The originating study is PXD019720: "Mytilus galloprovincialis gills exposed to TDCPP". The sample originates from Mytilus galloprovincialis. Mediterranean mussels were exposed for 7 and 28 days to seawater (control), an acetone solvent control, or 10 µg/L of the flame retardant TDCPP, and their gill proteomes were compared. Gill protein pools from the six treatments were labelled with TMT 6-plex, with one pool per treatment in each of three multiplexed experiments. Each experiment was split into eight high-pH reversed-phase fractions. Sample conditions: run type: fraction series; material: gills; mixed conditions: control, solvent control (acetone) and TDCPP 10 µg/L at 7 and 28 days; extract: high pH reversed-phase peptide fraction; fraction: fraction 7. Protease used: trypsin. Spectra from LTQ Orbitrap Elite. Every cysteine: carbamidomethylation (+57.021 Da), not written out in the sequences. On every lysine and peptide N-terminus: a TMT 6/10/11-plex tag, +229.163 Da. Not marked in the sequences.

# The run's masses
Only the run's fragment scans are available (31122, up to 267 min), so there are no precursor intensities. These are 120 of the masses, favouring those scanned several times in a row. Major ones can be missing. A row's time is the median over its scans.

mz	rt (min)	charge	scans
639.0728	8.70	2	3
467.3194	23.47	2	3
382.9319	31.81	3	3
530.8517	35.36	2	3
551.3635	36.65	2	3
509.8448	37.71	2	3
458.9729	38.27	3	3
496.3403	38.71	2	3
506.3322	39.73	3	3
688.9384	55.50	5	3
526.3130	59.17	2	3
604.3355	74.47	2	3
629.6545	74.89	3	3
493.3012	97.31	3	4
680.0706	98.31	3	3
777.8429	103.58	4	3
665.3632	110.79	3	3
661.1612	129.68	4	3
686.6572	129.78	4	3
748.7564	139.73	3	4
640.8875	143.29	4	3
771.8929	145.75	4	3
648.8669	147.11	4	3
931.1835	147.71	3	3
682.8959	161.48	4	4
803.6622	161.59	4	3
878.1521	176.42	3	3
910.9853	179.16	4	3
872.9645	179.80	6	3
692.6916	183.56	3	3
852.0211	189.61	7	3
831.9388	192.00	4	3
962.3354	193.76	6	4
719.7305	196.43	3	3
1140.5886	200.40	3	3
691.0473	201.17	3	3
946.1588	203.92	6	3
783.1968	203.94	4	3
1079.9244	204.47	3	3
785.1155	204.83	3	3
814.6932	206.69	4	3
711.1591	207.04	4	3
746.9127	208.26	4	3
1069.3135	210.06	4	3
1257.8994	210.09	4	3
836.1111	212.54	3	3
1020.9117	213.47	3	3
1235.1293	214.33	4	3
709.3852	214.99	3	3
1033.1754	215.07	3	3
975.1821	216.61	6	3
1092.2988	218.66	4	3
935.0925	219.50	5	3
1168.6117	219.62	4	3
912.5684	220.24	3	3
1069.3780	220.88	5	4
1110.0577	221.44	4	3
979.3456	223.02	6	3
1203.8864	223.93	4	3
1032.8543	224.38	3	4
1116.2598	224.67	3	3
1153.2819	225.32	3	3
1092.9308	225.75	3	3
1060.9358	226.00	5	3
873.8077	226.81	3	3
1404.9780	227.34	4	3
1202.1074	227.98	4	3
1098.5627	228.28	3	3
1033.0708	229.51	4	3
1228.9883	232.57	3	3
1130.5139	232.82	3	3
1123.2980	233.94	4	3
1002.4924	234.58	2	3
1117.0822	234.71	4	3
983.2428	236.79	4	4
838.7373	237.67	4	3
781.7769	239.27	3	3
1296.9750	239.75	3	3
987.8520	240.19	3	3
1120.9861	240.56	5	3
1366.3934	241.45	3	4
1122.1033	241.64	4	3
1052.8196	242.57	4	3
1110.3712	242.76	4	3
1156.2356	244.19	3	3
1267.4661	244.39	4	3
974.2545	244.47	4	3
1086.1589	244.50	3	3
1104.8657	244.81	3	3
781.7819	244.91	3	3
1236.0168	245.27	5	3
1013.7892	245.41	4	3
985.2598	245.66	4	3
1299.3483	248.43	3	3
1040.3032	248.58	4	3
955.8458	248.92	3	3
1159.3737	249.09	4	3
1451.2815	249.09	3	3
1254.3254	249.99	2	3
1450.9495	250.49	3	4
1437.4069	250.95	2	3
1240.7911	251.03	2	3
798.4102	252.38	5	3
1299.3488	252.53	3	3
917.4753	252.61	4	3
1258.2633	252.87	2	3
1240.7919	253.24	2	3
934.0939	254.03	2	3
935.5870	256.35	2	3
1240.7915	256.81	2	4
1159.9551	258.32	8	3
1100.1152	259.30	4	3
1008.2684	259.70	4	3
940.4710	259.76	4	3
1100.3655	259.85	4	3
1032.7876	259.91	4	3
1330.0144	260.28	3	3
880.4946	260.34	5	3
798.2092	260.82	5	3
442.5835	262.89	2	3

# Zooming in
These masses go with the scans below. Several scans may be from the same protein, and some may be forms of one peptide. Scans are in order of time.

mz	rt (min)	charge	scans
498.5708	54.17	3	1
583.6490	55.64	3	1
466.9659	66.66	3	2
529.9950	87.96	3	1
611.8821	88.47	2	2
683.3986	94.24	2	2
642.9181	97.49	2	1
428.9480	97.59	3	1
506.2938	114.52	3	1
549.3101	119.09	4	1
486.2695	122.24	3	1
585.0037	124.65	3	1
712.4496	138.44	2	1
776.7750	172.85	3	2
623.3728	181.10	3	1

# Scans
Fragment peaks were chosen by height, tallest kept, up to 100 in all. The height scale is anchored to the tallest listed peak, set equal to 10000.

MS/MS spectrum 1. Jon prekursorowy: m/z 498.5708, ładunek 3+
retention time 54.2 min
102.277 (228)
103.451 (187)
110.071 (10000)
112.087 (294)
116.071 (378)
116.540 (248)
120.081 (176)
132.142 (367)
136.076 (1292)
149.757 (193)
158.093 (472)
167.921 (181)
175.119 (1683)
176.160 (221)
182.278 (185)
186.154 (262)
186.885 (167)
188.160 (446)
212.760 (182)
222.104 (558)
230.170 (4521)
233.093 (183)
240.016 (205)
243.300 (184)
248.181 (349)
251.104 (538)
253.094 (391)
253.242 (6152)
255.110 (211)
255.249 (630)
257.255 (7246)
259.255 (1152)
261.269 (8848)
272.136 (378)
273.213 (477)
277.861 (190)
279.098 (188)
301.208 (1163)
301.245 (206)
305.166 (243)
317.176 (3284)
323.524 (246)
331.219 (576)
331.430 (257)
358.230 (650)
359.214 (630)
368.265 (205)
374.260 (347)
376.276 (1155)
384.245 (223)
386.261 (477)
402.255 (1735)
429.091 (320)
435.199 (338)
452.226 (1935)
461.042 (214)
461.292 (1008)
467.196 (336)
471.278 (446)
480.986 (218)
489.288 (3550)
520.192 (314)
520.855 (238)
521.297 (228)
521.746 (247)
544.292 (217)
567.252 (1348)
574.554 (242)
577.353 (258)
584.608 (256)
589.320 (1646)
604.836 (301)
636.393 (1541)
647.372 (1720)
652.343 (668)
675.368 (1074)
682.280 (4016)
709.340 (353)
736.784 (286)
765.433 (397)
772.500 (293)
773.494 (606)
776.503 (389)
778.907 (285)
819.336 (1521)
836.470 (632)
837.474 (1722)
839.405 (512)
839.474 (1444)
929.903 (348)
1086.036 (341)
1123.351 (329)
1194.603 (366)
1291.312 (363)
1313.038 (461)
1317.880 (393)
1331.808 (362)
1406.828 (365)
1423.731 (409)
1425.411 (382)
Suggested sequence: ATSWHDDYNR
ID confidence: very high, 99%
Protein: Dynein heavy chain, axonemal (MGAL_10B063052, A0A8B6HBF9)
Peak assignments:
| m/z | ion |
|---|---|
| 110.071 | imm. H |
| 112.087 | imm. R-NH3 |
| 136.076 | imm. Y |
| 158.093 | y1-NH3 |
| 175.119 | y1 |
| 230.170 | intact tag |
| 272.136 | y2-NH3 |
| 273.213 | a1 |
| 301.208 | b1 |
| 374.260 | a2 |
| 384.245 | b2-H2O |
| 402.255 | b2 |
| 435.199 | y3-NH3 |
| 452.226 | y3 |
| 461.292 | a3 |
| 471.278 | b3-H2O |
| 489.288 | b3 |
| 521.746 | b7 2+ |
| 567.252 | y4 |
| 647.372 | a4 |
| 675.368 | b4 |
| 682.280 | y5 |
| 819.336 | y6 |

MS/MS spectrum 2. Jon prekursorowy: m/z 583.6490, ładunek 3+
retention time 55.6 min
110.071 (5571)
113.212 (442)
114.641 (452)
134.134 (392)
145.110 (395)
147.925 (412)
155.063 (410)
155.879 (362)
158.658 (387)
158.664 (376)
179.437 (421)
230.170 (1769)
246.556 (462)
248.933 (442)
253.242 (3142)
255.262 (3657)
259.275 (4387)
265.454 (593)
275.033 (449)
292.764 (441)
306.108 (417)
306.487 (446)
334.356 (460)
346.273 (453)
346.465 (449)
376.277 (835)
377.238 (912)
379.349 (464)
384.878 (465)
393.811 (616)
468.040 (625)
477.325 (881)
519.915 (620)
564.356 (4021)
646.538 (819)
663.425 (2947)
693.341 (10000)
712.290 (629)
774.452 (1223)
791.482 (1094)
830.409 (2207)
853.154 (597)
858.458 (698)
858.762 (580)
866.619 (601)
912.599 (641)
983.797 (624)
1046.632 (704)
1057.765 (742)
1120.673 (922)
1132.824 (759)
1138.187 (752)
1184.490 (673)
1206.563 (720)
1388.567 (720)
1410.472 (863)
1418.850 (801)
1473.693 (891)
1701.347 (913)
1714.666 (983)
Suggested sequence: FSGGDHQQVSTK
ID confidence: very high, 99%
Protein: Phosphoinositide phospholipase C (MGAL_10B063215, A0A8B6GJX6)
Peak assignments:
| m/z | ion |
|---|---|
| 110.071 | imm. H |
| 230.170 | intact tag |
| 376.277 | y1 |
| 377.238 | b1 |
| 477.325 | y2 |
| 564.356 | y3 |
| 663.425 | y4 |
| 693.341 | b5 |
| 774.452 | y5-NH3 |
| 791.482 | y5 |

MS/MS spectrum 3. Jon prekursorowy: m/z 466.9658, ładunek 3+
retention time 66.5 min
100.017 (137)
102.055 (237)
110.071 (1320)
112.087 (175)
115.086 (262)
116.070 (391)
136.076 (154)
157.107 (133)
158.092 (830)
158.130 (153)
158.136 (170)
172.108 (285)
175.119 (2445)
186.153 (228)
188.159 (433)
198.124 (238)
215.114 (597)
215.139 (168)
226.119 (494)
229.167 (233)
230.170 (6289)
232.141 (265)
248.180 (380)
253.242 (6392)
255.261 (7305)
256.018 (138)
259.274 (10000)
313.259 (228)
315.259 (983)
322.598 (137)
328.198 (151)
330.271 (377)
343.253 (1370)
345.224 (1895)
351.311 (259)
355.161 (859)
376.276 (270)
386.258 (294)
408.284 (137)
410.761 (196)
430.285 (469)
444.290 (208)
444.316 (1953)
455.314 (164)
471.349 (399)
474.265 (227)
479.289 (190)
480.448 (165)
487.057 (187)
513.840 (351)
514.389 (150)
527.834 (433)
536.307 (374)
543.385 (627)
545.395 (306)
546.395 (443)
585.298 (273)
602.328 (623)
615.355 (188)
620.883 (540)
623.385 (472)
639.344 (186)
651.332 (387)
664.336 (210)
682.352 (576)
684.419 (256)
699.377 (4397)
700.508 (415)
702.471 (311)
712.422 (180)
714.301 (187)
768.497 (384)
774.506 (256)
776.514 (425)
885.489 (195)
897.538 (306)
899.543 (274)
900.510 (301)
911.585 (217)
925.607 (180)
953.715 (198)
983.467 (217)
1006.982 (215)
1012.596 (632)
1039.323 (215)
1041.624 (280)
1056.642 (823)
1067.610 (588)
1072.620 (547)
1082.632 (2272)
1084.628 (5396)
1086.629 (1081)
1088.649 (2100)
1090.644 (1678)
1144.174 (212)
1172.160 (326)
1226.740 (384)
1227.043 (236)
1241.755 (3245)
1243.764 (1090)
Suggested sequence: IKPQEIGR
ID confidence: very high, 99%
Protein: Filamin (MGAL_10B000650, A0A8B6DL76)
Peak assignments:
| m/z | ion |
|---|---|
| 102.055 | imm. E |
| 112.087 | imm. R-NH3 |
| 157.107 | y1-H2O |
| 158.092 | y1-NH3 |
| 175.119 | y1 |
| 215.114 | y2-NH3 |
| 230.170 | intact tag |
| 232.141 | y2 |
| 315.259 | a1 |
| 328.198 | y3-NH3 |
| 343.253 | b1 |
| 345.224 | y3 |
| 474.265 | y4 |
| 527.834 | b5 2+ |
| 585.298 | y5-NH3 |
| 602.328 | y5 |
| 682.352 | y6-NH3 |
| 699.377 | y6 |
| 700.508 | b2 |
| 925.607 | b4 |
| 1056.642 | y7 |

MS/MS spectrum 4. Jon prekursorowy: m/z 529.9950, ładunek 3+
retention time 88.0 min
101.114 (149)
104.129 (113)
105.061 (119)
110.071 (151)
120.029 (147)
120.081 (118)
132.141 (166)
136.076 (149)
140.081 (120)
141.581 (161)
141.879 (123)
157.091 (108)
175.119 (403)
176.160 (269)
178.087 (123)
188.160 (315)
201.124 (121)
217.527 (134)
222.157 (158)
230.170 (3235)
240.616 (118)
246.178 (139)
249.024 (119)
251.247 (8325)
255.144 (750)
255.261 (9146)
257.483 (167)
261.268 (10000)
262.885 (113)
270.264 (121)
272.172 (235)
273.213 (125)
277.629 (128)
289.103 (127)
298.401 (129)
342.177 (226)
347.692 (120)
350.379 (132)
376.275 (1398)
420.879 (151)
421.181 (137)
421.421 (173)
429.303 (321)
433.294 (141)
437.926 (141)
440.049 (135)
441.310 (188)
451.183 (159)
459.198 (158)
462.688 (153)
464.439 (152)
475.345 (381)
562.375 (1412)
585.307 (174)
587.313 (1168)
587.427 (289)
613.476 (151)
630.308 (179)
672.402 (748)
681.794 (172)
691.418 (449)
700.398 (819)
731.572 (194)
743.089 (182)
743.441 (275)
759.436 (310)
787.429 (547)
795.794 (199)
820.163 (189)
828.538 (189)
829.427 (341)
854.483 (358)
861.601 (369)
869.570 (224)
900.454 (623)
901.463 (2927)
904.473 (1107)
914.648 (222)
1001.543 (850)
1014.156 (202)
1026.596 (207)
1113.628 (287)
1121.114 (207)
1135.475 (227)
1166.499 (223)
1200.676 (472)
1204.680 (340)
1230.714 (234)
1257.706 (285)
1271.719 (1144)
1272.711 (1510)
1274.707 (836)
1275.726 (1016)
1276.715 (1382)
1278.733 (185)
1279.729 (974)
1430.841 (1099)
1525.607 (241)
Suggested sequence: KFYESVK
ID confidence: high, 90%
Protein: Prostaglandin-H2 D-isomerase / glutathione transferase (MGAL_10B026013, A0A8B6DV09)
Peak assignments:
| m/z | ion |
|---|---|
| 120.081 | imm. F |
| 136.076 | imm. Y |
| 230.170 | intact tag |
| 376.275 | y1 |
| 475.345 | y2 |
| 562.375 | y3 |
| 587.427 | b1 |
| 691.418 | y4 |
| 854.483 | y5 |
| 869.570 | a3 |
| 1001.543 | y6 |
| 1026.596 | b4 |
| 1113.628 | b5 |

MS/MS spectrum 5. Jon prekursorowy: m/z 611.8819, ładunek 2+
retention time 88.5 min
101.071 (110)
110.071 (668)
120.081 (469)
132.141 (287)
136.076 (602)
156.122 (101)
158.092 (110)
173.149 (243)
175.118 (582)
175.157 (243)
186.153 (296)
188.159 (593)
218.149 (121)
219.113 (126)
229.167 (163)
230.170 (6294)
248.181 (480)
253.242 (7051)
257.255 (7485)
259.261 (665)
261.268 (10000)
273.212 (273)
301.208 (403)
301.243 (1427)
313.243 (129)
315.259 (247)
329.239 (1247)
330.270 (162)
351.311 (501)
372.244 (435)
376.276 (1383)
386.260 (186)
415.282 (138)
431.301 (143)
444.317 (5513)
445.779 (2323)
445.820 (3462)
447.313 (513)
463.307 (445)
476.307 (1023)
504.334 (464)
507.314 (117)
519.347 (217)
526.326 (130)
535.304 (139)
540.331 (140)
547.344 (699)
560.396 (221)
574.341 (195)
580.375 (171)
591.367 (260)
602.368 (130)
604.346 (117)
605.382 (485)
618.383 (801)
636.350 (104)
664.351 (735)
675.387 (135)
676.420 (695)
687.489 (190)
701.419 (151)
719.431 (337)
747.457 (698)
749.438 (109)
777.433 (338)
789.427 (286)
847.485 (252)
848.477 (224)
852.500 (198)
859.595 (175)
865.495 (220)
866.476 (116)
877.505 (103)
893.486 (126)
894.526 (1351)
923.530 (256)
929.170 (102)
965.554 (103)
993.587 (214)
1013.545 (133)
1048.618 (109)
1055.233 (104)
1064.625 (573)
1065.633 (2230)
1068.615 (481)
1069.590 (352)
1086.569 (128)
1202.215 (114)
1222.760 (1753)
Suggested sequence: VFAATQK
ID confidence: very high, 99%
Protein: RRM domain-containing protein (MGAL_10B037516, A0A8B6ER87)
Peak assignments:
| m/z | ion |
|---|---|
| 101.071 | imm. Q |
| 120.081 | imm. F |
| 230.170 | intact tag |
| 301.243 | a1 |
| 329.239 | b1 |
| 376.276 | y1 |
| 476.307 | b2 |
| 504.334 | y2 |
| 519.347 | a3 |
| 547.344 | b3 |
| 605.382 | y3 |
| 618.383 | b4 |
| 676.420 | y4 |
| 701.419 | b5-H2O |
| 719.431 | b5 |
| 747.457 | y5 |
| 847.485 | b6 |
| 877.505 | y6-NH3 |
| 894.526 | y6 |
| 1222.760 | precursor |

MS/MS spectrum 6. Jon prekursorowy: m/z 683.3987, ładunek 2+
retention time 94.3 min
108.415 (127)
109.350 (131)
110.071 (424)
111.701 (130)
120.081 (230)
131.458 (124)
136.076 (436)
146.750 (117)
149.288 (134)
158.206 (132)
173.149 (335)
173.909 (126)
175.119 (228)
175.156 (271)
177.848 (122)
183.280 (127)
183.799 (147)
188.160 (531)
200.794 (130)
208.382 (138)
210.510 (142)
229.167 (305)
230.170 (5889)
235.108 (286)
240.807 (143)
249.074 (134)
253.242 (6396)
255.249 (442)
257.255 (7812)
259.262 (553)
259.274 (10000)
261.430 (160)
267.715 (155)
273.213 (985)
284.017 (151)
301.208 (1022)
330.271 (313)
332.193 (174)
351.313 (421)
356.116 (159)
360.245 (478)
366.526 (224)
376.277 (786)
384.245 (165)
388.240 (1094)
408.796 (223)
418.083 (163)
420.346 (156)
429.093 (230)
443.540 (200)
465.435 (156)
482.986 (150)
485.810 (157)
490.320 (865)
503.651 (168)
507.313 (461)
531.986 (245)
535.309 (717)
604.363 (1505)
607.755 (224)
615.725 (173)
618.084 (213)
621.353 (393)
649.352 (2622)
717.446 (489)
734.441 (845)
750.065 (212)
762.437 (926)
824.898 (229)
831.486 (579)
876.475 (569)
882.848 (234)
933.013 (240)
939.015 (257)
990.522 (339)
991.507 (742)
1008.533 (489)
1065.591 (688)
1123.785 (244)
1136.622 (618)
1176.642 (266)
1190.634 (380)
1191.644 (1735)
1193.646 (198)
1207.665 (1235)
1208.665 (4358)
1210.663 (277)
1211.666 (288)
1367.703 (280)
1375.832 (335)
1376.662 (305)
Suggested sequence: ASFNINNK
ID confidence: very high, 99%
Protein: Filamin (MGAL_10B000650, A0A8B6DL76)
Peak assignments:
| m/z | ion |
|---|---|
| 120.081 | imm. F |
| 230.170 | intact tag |
| 273.213 | a1 |
| 301.208 | b1 |
| 360.245 | a2 |
| 376.277 | y1 |
| 388.240 | b2 |
| 490.320 | y2 |
| 507.313 | a3 |
| 535.309 | b3 |
| 604.363 | y3 |
| 621.353 | a4 |
| 649.352 | b4 |
| 717.446 | y4 |
| 734.441 | a5 |
| 762.437 | b5 |
| 831.486 | y5 |
| 876.475 | b6 |
| 990.522 | b7 |
| 1065.591 | y7 |

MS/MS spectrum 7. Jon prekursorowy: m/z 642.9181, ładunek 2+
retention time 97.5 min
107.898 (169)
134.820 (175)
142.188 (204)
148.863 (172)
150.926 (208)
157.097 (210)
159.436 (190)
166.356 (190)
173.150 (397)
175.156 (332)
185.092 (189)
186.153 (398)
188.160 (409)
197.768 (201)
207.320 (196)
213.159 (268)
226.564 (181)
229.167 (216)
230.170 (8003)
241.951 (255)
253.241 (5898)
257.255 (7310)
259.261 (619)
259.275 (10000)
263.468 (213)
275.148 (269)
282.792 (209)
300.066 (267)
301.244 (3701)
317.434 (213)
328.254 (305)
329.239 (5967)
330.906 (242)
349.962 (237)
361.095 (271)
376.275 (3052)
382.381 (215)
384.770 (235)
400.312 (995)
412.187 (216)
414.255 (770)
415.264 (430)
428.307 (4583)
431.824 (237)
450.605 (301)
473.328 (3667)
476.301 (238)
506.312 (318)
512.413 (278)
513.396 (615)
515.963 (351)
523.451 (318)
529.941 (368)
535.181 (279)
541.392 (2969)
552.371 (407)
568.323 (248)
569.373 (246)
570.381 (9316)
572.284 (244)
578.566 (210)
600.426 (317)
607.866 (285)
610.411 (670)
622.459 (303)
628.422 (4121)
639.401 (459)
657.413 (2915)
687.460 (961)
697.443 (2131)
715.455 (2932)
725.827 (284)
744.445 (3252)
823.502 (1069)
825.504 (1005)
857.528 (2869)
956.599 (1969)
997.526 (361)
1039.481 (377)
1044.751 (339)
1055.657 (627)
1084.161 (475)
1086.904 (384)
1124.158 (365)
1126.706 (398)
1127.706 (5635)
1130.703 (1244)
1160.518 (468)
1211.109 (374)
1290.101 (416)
Suggested sequence: VVLSSPPK
ID confidence: very high, 99%
Protein: Filamin (MGAL_10B000650, A0A8B6DL76)
Peak assignments:
| m/z | ion |
|---|---|
| 157.097 | int(SP-CO) |
| 185.092 | int(SP) |
| 213.159 | int(VL) |
| 230.170 | intact tag |
| 301.244 | a1 |
| 329.239 | b1 |
| 376.275 | y1 |
| 400.312 | a2 |
| 428.307 | b2 |
| 473.328 | y2 |
| 513.396 | a3 |
| 541.392 | b3 |
| 552.371 | y3-H2O |
| 570.381 | y3 |
| 600.426 | a4 |
| 610.411 | b4-H2O |
| 628.422 | b4 |
| 639.401 | y4-H2O |
| 657.413 | y4 |
| 687.460 | a5 |
| 697.443 | b5-H2O |
| 715.455 | b5 |
| 744.445 | y5 |
| 857.528 | y6 |
| 956.599 | y7 |

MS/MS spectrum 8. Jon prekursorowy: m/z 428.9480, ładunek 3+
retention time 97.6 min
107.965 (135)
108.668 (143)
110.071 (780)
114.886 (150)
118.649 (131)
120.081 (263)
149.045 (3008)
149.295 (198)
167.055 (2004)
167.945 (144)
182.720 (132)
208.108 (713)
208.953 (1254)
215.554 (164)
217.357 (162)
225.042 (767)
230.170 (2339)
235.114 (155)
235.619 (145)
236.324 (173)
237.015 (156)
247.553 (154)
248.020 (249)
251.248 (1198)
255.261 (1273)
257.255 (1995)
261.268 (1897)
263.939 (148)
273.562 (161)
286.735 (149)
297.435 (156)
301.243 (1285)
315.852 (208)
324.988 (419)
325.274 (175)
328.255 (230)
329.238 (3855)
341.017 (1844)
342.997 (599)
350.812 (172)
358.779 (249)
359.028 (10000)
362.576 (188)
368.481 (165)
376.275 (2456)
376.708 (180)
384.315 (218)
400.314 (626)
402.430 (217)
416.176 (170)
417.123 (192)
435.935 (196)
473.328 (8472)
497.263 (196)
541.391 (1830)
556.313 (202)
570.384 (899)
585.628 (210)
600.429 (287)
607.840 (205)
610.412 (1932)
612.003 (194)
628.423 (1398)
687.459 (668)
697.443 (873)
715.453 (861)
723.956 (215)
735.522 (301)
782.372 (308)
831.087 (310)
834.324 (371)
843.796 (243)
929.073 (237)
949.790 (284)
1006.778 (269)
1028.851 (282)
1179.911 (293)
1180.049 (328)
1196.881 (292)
Same neutral mass as scan 7, in a different charge state and at about the same time. The peaks in common include that scan's b1, b3, b4, b5, y1, y2 and y3.
Suggested sequence: VVLSSPPK
ID confidence: very high, 99%
Protein: Filamin (MGAL_10B000650, A0A8B6DL76)
Peak assignments:
| m/z | ion |
|---|---|
| 230.170 | intact tag |
| 301.243 | a1 |
| 329.238 | b1 |
| 376.275 | y1 |
| 400.314 | a2 |
| 473.328 | y2 |
| 541.391 | b3 |
| 570.384 | y3 |
| 600.429 | a4 |
| 610.412 | b4-H2O |
| 628.423 | b4 |
| 687.459 | a5 |
| 697.443 | b5-H2O |
| 715.453 | b5 |

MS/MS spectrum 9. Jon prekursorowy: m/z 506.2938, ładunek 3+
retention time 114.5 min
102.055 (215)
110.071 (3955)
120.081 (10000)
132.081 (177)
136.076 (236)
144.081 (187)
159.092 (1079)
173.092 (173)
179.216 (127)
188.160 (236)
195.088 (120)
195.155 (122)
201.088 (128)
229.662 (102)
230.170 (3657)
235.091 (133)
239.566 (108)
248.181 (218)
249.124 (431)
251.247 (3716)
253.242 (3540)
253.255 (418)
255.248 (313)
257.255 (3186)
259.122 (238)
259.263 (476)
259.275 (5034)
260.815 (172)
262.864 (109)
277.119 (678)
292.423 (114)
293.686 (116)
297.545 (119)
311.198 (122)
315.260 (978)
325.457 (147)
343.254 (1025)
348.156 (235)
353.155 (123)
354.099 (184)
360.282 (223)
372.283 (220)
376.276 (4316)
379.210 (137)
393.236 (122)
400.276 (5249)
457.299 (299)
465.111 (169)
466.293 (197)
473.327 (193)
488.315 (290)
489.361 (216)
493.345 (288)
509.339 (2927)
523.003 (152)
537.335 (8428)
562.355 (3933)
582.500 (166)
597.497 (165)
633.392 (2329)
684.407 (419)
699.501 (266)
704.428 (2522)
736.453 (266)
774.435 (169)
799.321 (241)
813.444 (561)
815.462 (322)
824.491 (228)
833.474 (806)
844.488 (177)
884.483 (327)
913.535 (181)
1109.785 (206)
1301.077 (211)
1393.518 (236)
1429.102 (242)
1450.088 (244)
Suggested sequence: IGHFEAAWK
ID confidence: very high, 99%
Protein: Uncharacterized protein (MGAL_10B074170, A0A8B6G3A9)
Peak assignments:
| m/z | ion |
|---|---|
| 102.055 | imm. E |
| 110.071 | imm. H |
| 120.081 | imm. F |
| 159.092 | imm. W |
| 173.092 | int(EA-CO) |
| 195.088 | int(GH) |
| 201.088 | int(EA) |
| 230.170 | intact tag |
| 249.124 | int(FE-CO) |
| 277.119 | int(FE) |
| 315.260 | a1 |
| 343.254 | b1 |
| 348.156 | int(FEA) |
| 372.283 | a2 |
| 376.276 | y1 |
| 400.276 | b2 |
| 509.339 | a3 |
| 537.335 | b3 |
| 562.355 | y2 |
| 633.392 | y3 |
| 684.407 | b4 |
| 704.428 | y4 |
| 813.444 | b5 |
| 815.462 | y5-H2O |
| 833.474 | y5 |
| 884.483 | b6 |

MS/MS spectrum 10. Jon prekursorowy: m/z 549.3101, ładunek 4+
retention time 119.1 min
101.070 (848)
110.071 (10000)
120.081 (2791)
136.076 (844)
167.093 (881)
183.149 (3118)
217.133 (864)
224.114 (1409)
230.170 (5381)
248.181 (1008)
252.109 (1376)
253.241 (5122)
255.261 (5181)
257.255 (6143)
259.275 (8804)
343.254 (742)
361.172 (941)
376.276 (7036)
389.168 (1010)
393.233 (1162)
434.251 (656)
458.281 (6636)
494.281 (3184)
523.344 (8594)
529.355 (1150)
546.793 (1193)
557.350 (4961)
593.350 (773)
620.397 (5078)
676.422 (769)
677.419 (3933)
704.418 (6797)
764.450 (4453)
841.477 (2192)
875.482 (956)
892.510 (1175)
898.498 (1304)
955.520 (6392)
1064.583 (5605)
Suggested sequence: IDVFHGGHPIQSGPFK
ID confidence: very high, 99%
Protein: Filamin (MGAL_10B000650, A0A8B6DL76)
Peak assignments:
| m/z | ion |
|---|---|
| 101.070 | imm. Q |
| 110.071 | imm. H |
| 120.081 | imm. F |
| 230.170 | intact tag |
| 252.109 | int(HGG) |
| 343.254 | b1 |
| 376.276 | y1 |
| 389.168 | int(HGGH) |
| 458.281 | b2 |
| 523.344 | y2 |
| 529.355 | a3 |
| 546.793 | b8 2+ |
| 557.350 | b3 |
| 620.397 | y3 |
| 676.422 | a4 |
| 677.419 | y4 |
| 704.418 | b4 |
| 764.450 | y5 |
| 841.477 | b5 |
| 875.482 | y6-NH3 |
| 892.510 | y6 |
| 898.498 | b6 |
| 955.520 | b7 |

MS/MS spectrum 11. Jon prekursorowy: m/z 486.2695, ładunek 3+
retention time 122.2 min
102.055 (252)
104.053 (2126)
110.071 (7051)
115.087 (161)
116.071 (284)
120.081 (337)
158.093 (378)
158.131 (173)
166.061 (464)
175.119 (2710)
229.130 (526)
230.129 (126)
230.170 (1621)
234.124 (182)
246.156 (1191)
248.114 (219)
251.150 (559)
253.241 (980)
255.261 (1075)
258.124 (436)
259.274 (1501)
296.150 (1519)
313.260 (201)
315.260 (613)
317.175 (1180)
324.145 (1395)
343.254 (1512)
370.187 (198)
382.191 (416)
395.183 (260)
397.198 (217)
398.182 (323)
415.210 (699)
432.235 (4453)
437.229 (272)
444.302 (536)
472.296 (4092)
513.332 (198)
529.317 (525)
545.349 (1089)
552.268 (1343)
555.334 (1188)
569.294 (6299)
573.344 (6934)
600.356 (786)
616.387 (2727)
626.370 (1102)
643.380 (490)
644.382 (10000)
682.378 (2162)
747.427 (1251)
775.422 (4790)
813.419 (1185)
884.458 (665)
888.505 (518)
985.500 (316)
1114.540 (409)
Suggested sequence: LETAMIHWAR
ID confidence: very high, 99%
Protein: Dynein heavy chain, axonemal (MGAL_10B063052, A0A8B6HBF9)
Peak assignments:
| m/z | ion |
|---|---|
| 102.055 | imm. E |
| 104.053 | imm. M |
| 110.071 | imm. H |
| 158.093 | y1-NH3 |
| 175.119 | y1 |
| 229.130 | y2-NH3 |
| 230.129 | int(WA-CO) |
| 230.170 | intact tag |
| 246.156 | y2 |
| 251.150 | int(IH) |
| 258.124 | int(WA) |
| 296.150 | int(HW-CO) |
| 315.260 | a1 |
| 324.145 | int(HW) |
| 343.254 | b1 |
| 382.191 | int(MIH) |
| 395.183 | int(HWA) |
| 415.210 | y3-NH3 |
| 432.235 | y3 |
| 437.229 | int(IHW) |
| 444.302 | a2 |
| 472.296 | b2 |
| 545.349 | a3 |
| 552.268 | y4-NH3 |
| 555.334 | b3-H2O |
| 569.294 | y4 |
| 573.344 | b3 |
| 616.387 | a4 |
| 626.370 | b4-H2O |
| 644.382 | b4 |
| 682.378 | y5 |
| 747.427 | a5 |
| 775.422 | b5 |
| 813.419 | y6 |
| 884.458 | y7 |
| 888.505 | b6 |
| 985.500 | y8 |
| 1114.540 | y9 |

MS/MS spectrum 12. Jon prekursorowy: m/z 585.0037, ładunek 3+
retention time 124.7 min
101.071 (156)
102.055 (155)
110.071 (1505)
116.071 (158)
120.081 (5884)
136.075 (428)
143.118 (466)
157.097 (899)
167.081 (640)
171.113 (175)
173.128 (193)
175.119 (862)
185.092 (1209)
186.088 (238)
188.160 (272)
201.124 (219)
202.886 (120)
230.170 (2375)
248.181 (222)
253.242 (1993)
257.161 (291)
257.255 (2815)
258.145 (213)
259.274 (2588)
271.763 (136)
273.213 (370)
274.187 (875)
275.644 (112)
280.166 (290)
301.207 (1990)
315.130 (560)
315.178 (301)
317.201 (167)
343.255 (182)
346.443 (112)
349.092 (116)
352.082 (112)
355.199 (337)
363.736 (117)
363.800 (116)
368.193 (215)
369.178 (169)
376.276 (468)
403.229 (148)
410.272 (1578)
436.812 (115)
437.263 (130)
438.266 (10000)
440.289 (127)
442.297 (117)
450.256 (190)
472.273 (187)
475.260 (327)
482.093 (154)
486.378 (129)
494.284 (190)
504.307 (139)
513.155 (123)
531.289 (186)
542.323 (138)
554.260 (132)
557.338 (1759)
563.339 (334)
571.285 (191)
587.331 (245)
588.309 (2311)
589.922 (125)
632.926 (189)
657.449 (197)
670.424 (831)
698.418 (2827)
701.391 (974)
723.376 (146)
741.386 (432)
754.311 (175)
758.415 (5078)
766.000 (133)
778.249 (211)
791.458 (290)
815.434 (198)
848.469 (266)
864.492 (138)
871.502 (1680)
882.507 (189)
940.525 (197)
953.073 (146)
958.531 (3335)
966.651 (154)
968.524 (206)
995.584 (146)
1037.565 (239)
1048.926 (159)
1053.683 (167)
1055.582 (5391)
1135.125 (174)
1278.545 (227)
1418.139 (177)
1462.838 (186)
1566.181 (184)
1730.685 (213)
Suggested sequence: AHFLPSIGIGQEVR
ID confidence: very high, 99%
Protein: Dynein heavy chain, axonemal (MGAL_10B063052, A0A8B6HBF9)
Peak assignments:
| m/z | ion |
|---|---|
| 101.071 | imm. Q |
| 102.055 | imm. E |
| 110.071 | imm. H |
| 120.081 | imm. F |
| 143.118 | int(IG-CO) |
| 157.097 | int(PS-CO) |
| 167.081 | int(PS-H2O) |
| 171.113 | int(IG) |
| 173.128 | int(SI-CO) |
| 175.119 | y1 |
| 185.092 | int(PS) |
| 186.088 | int(GQ) |
| 201.124 | int(SI) |
| 230.170 | intact tag |
| 257.161 | y2-NH3 |
| 258.145 | int(SIG) |
| 273.213 | a1 |
| 274.187 | y2 |
| 301.207 | b1 |
| 315.130 | int(GQE) |
| 355.199 | int(PSIG) |
| 403.229 | y3 |
| 410.272 | a2 |
| 438.266 | b2 |
| 531.289 | y4 |
| 557.338 | a3 |
| 571.285 | y5-NH3 |
| 588.309 | y5 |
| 670.424 | a4 |
| 698.418 | b4 |
| 701.391 | y6 |
| 741.386 | y7-NH3 |
| 758.415 | y7 |
| 864.492 | b6-H2O |
| 871.502 | y8 |
| 882.507 | b6 |
| 940.525 | y9-H2O |
| 958.531 | y9 |
| 995.584 | b7 |
| 1037.565 | y10-H2O |
| 1055.582 | y10 |

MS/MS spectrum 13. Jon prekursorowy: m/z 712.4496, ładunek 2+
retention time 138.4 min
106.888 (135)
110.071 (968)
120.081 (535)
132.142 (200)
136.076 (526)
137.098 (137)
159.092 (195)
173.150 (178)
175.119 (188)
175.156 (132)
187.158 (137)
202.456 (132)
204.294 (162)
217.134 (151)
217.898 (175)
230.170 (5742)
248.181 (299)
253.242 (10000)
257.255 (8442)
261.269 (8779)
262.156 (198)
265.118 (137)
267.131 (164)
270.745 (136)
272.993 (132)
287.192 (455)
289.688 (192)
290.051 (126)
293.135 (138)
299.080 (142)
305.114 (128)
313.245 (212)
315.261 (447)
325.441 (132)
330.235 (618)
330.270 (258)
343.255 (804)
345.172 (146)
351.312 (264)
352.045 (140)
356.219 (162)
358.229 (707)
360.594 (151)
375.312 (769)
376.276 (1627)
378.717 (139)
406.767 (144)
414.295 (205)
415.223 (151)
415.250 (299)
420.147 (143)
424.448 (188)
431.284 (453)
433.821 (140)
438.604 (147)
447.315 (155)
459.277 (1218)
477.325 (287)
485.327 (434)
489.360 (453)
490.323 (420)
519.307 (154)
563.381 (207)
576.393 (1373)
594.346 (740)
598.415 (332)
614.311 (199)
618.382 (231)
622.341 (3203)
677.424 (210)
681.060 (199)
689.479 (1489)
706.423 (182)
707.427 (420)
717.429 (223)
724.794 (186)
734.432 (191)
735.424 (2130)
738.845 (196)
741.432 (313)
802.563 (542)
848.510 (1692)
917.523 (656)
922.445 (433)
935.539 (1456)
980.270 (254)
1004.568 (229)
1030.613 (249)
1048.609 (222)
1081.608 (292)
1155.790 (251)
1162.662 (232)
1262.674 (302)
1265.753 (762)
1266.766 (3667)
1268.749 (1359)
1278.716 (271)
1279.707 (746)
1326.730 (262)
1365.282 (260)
Suggested sequence: GATYILSIK
ID confidence: very high, 99%
Protein: Phosphoinositide phospholipase C (MGAL_10B063215, A0A8B6GJX6)
Peak assignments:
| m/z | ion |
|---|---|
| 136.076 | imm. Y |
| 230.170 | intact tag |
| 287.192 | b1 |
| 330.235 | a2 |
| 358.229 | b2 |
| 376.276 | y1 |
| 431.284 | a3 |
| 459.277 | b3 |
| 489.360 | y2 |
| 576.393 | y3 |
| 594.346 | a4 |
| 622.341 | b4 |
| 689.479 | y4 |
| 707.427 | a5 |
| 735.424 | b5 |
| 802.563 | y5 |
| 848.510 | b6 |
| 917.523 | b7-H2O |
| 935.539 | b7 |
| 1030.613 | b8-H2O |

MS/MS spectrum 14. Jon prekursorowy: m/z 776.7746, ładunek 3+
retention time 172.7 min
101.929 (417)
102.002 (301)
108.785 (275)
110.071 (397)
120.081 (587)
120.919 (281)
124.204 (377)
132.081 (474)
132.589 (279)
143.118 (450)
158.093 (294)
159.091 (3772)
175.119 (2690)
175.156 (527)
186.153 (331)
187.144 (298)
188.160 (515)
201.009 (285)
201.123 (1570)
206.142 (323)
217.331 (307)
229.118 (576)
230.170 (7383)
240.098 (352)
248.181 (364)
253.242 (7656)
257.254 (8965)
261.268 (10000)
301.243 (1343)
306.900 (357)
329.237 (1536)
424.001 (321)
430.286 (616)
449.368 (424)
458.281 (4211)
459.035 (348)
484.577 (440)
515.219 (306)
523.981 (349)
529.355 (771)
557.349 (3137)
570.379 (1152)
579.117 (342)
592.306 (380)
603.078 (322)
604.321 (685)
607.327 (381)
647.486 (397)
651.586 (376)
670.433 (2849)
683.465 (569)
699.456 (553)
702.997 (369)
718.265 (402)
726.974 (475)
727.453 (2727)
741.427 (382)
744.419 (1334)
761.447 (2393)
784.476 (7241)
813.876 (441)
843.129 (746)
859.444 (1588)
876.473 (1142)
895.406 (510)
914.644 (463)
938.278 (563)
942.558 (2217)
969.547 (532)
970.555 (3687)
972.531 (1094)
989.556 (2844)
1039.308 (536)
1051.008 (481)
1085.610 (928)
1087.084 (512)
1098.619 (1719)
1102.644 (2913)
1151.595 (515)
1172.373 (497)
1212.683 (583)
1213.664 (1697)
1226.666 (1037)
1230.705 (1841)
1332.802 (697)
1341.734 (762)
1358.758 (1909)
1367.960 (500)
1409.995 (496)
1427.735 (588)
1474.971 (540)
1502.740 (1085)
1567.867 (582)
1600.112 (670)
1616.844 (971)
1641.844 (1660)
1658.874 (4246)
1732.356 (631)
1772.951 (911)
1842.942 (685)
Suggested sequence: no reliable match

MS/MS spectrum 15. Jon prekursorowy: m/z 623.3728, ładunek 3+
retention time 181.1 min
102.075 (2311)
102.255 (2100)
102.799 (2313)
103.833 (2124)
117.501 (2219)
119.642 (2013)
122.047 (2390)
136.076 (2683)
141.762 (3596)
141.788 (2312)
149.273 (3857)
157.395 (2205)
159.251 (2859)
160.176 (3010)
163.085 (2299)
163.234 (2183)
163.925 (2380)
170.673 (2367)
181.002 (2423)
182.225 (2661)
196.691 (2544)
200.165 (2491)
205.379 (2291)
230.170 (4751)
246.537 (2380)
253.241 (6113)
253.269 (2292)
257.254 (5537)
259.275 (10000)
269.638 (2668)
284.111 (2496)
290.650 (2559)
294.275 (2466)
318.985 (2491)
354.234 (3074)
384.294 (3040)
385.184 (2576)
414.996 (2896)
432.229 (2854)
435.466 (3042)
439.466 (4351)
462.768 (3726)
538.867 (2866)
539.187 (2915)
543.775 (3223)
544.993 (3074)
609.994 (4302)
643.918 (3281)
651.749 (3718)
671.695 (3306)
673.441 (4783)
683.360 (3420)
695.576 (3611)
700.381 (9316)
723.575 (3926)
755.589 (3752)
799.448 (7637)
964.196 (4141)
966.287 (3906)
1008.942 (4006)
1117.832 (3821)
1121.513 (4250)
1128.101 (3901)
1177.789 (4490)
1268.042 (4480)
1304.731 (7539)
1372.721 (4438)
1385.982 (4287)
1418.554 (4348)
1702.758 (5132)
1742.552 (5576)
Suggested sequence: NEGLGVLPWSPLK
ID confidence: high, 90%
Protein: NADP-dependent oxidoreductase domain-containing protein (MGAL_10B038177, A0A8B6GM89)
Peak assignments:
| m/z | ion |
|---|---|
| 230.170 | intact tag |
| 673.441 | y4 |
| 683.360 | b5-NH3 |
| 700.381 | b5 |
| 799.448 | b6 |

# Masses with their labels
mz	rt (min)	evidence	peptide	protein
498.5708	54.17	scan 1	ATSWHDDYNR	Dynein heavy chain, axonemal (A0A8B6HBF9)
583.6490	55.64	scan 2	FSGGDHQQVSTK	Phosphoinositide phospholipase C (A0A8B6GJX6)
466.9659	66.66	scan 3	IKPQEIGR	Filamin (A0A8B6DL76)
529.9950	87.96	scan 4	KFYESVK	Prostaglandin-H2 D-isomerase / glutathione transferase (A0A8B6DV09)
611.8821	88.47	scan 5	VFAATQK	RRM domain-containing protein (A0A8B6ER87)
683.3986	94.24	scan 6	ASFNINNK	Filamin (A0A8B6DL76)
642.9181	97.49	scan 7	VVLSSPPK	Filamin (A0A8B6DL76)
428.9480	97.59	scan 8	VVLSSPPK	Filamin (A0A8B6DL76)
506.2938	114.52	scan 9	IGHFEAAWK	Uncharacterized protein (A0A8B6G3A9)
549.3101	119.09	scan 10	IDVFHGGHPIQSGPFK	Filamin (A0A8B6DL76)
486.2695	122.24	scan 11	LETAMIHWAR	Dynein heavy chain, axonemal (A0A8B6HBF9)
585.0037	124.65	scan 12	AHFLPSIGIGQEVR	Dynein heavy chain, axonemal (A0A8B6HBF9)
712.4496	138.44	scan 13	GATYILSIK	Phosphoinositide phospholipase C (A0A8B6GJX6)
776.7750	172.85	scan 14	no label	-
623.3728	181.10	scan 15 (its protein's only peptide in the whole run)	NEGLGVLPWSPLK	NADP-dependent oxidoreductase domain-containing protein (A0A8B6GM89) (rests on one peptide)

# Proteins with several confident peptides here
- Scans 1, 11 and 12: 3 peptides of Dynein heavy chain, axonemal (MGAL_10B063052, A0A8B6HBF9). These scans cover residues 270-279, 557-566 and 675-688 of its 2006 residues.
- Scans 2 and 13: 2 peptides of Phosphoinositide phospholipase C (MGAL_10B063215, A0A8B6GJX6). These scans cover residues 648-659 and 1025-1033 of its 1241 residues.
- Scans 3, 6, 7, 8 and 10: 4 peptides of Filamin (MGAL_10B000650, A0A8B6DL76). These scans cover residues 345-352, 682-697, 813-820 and 1892-1899 of its 2050 residues.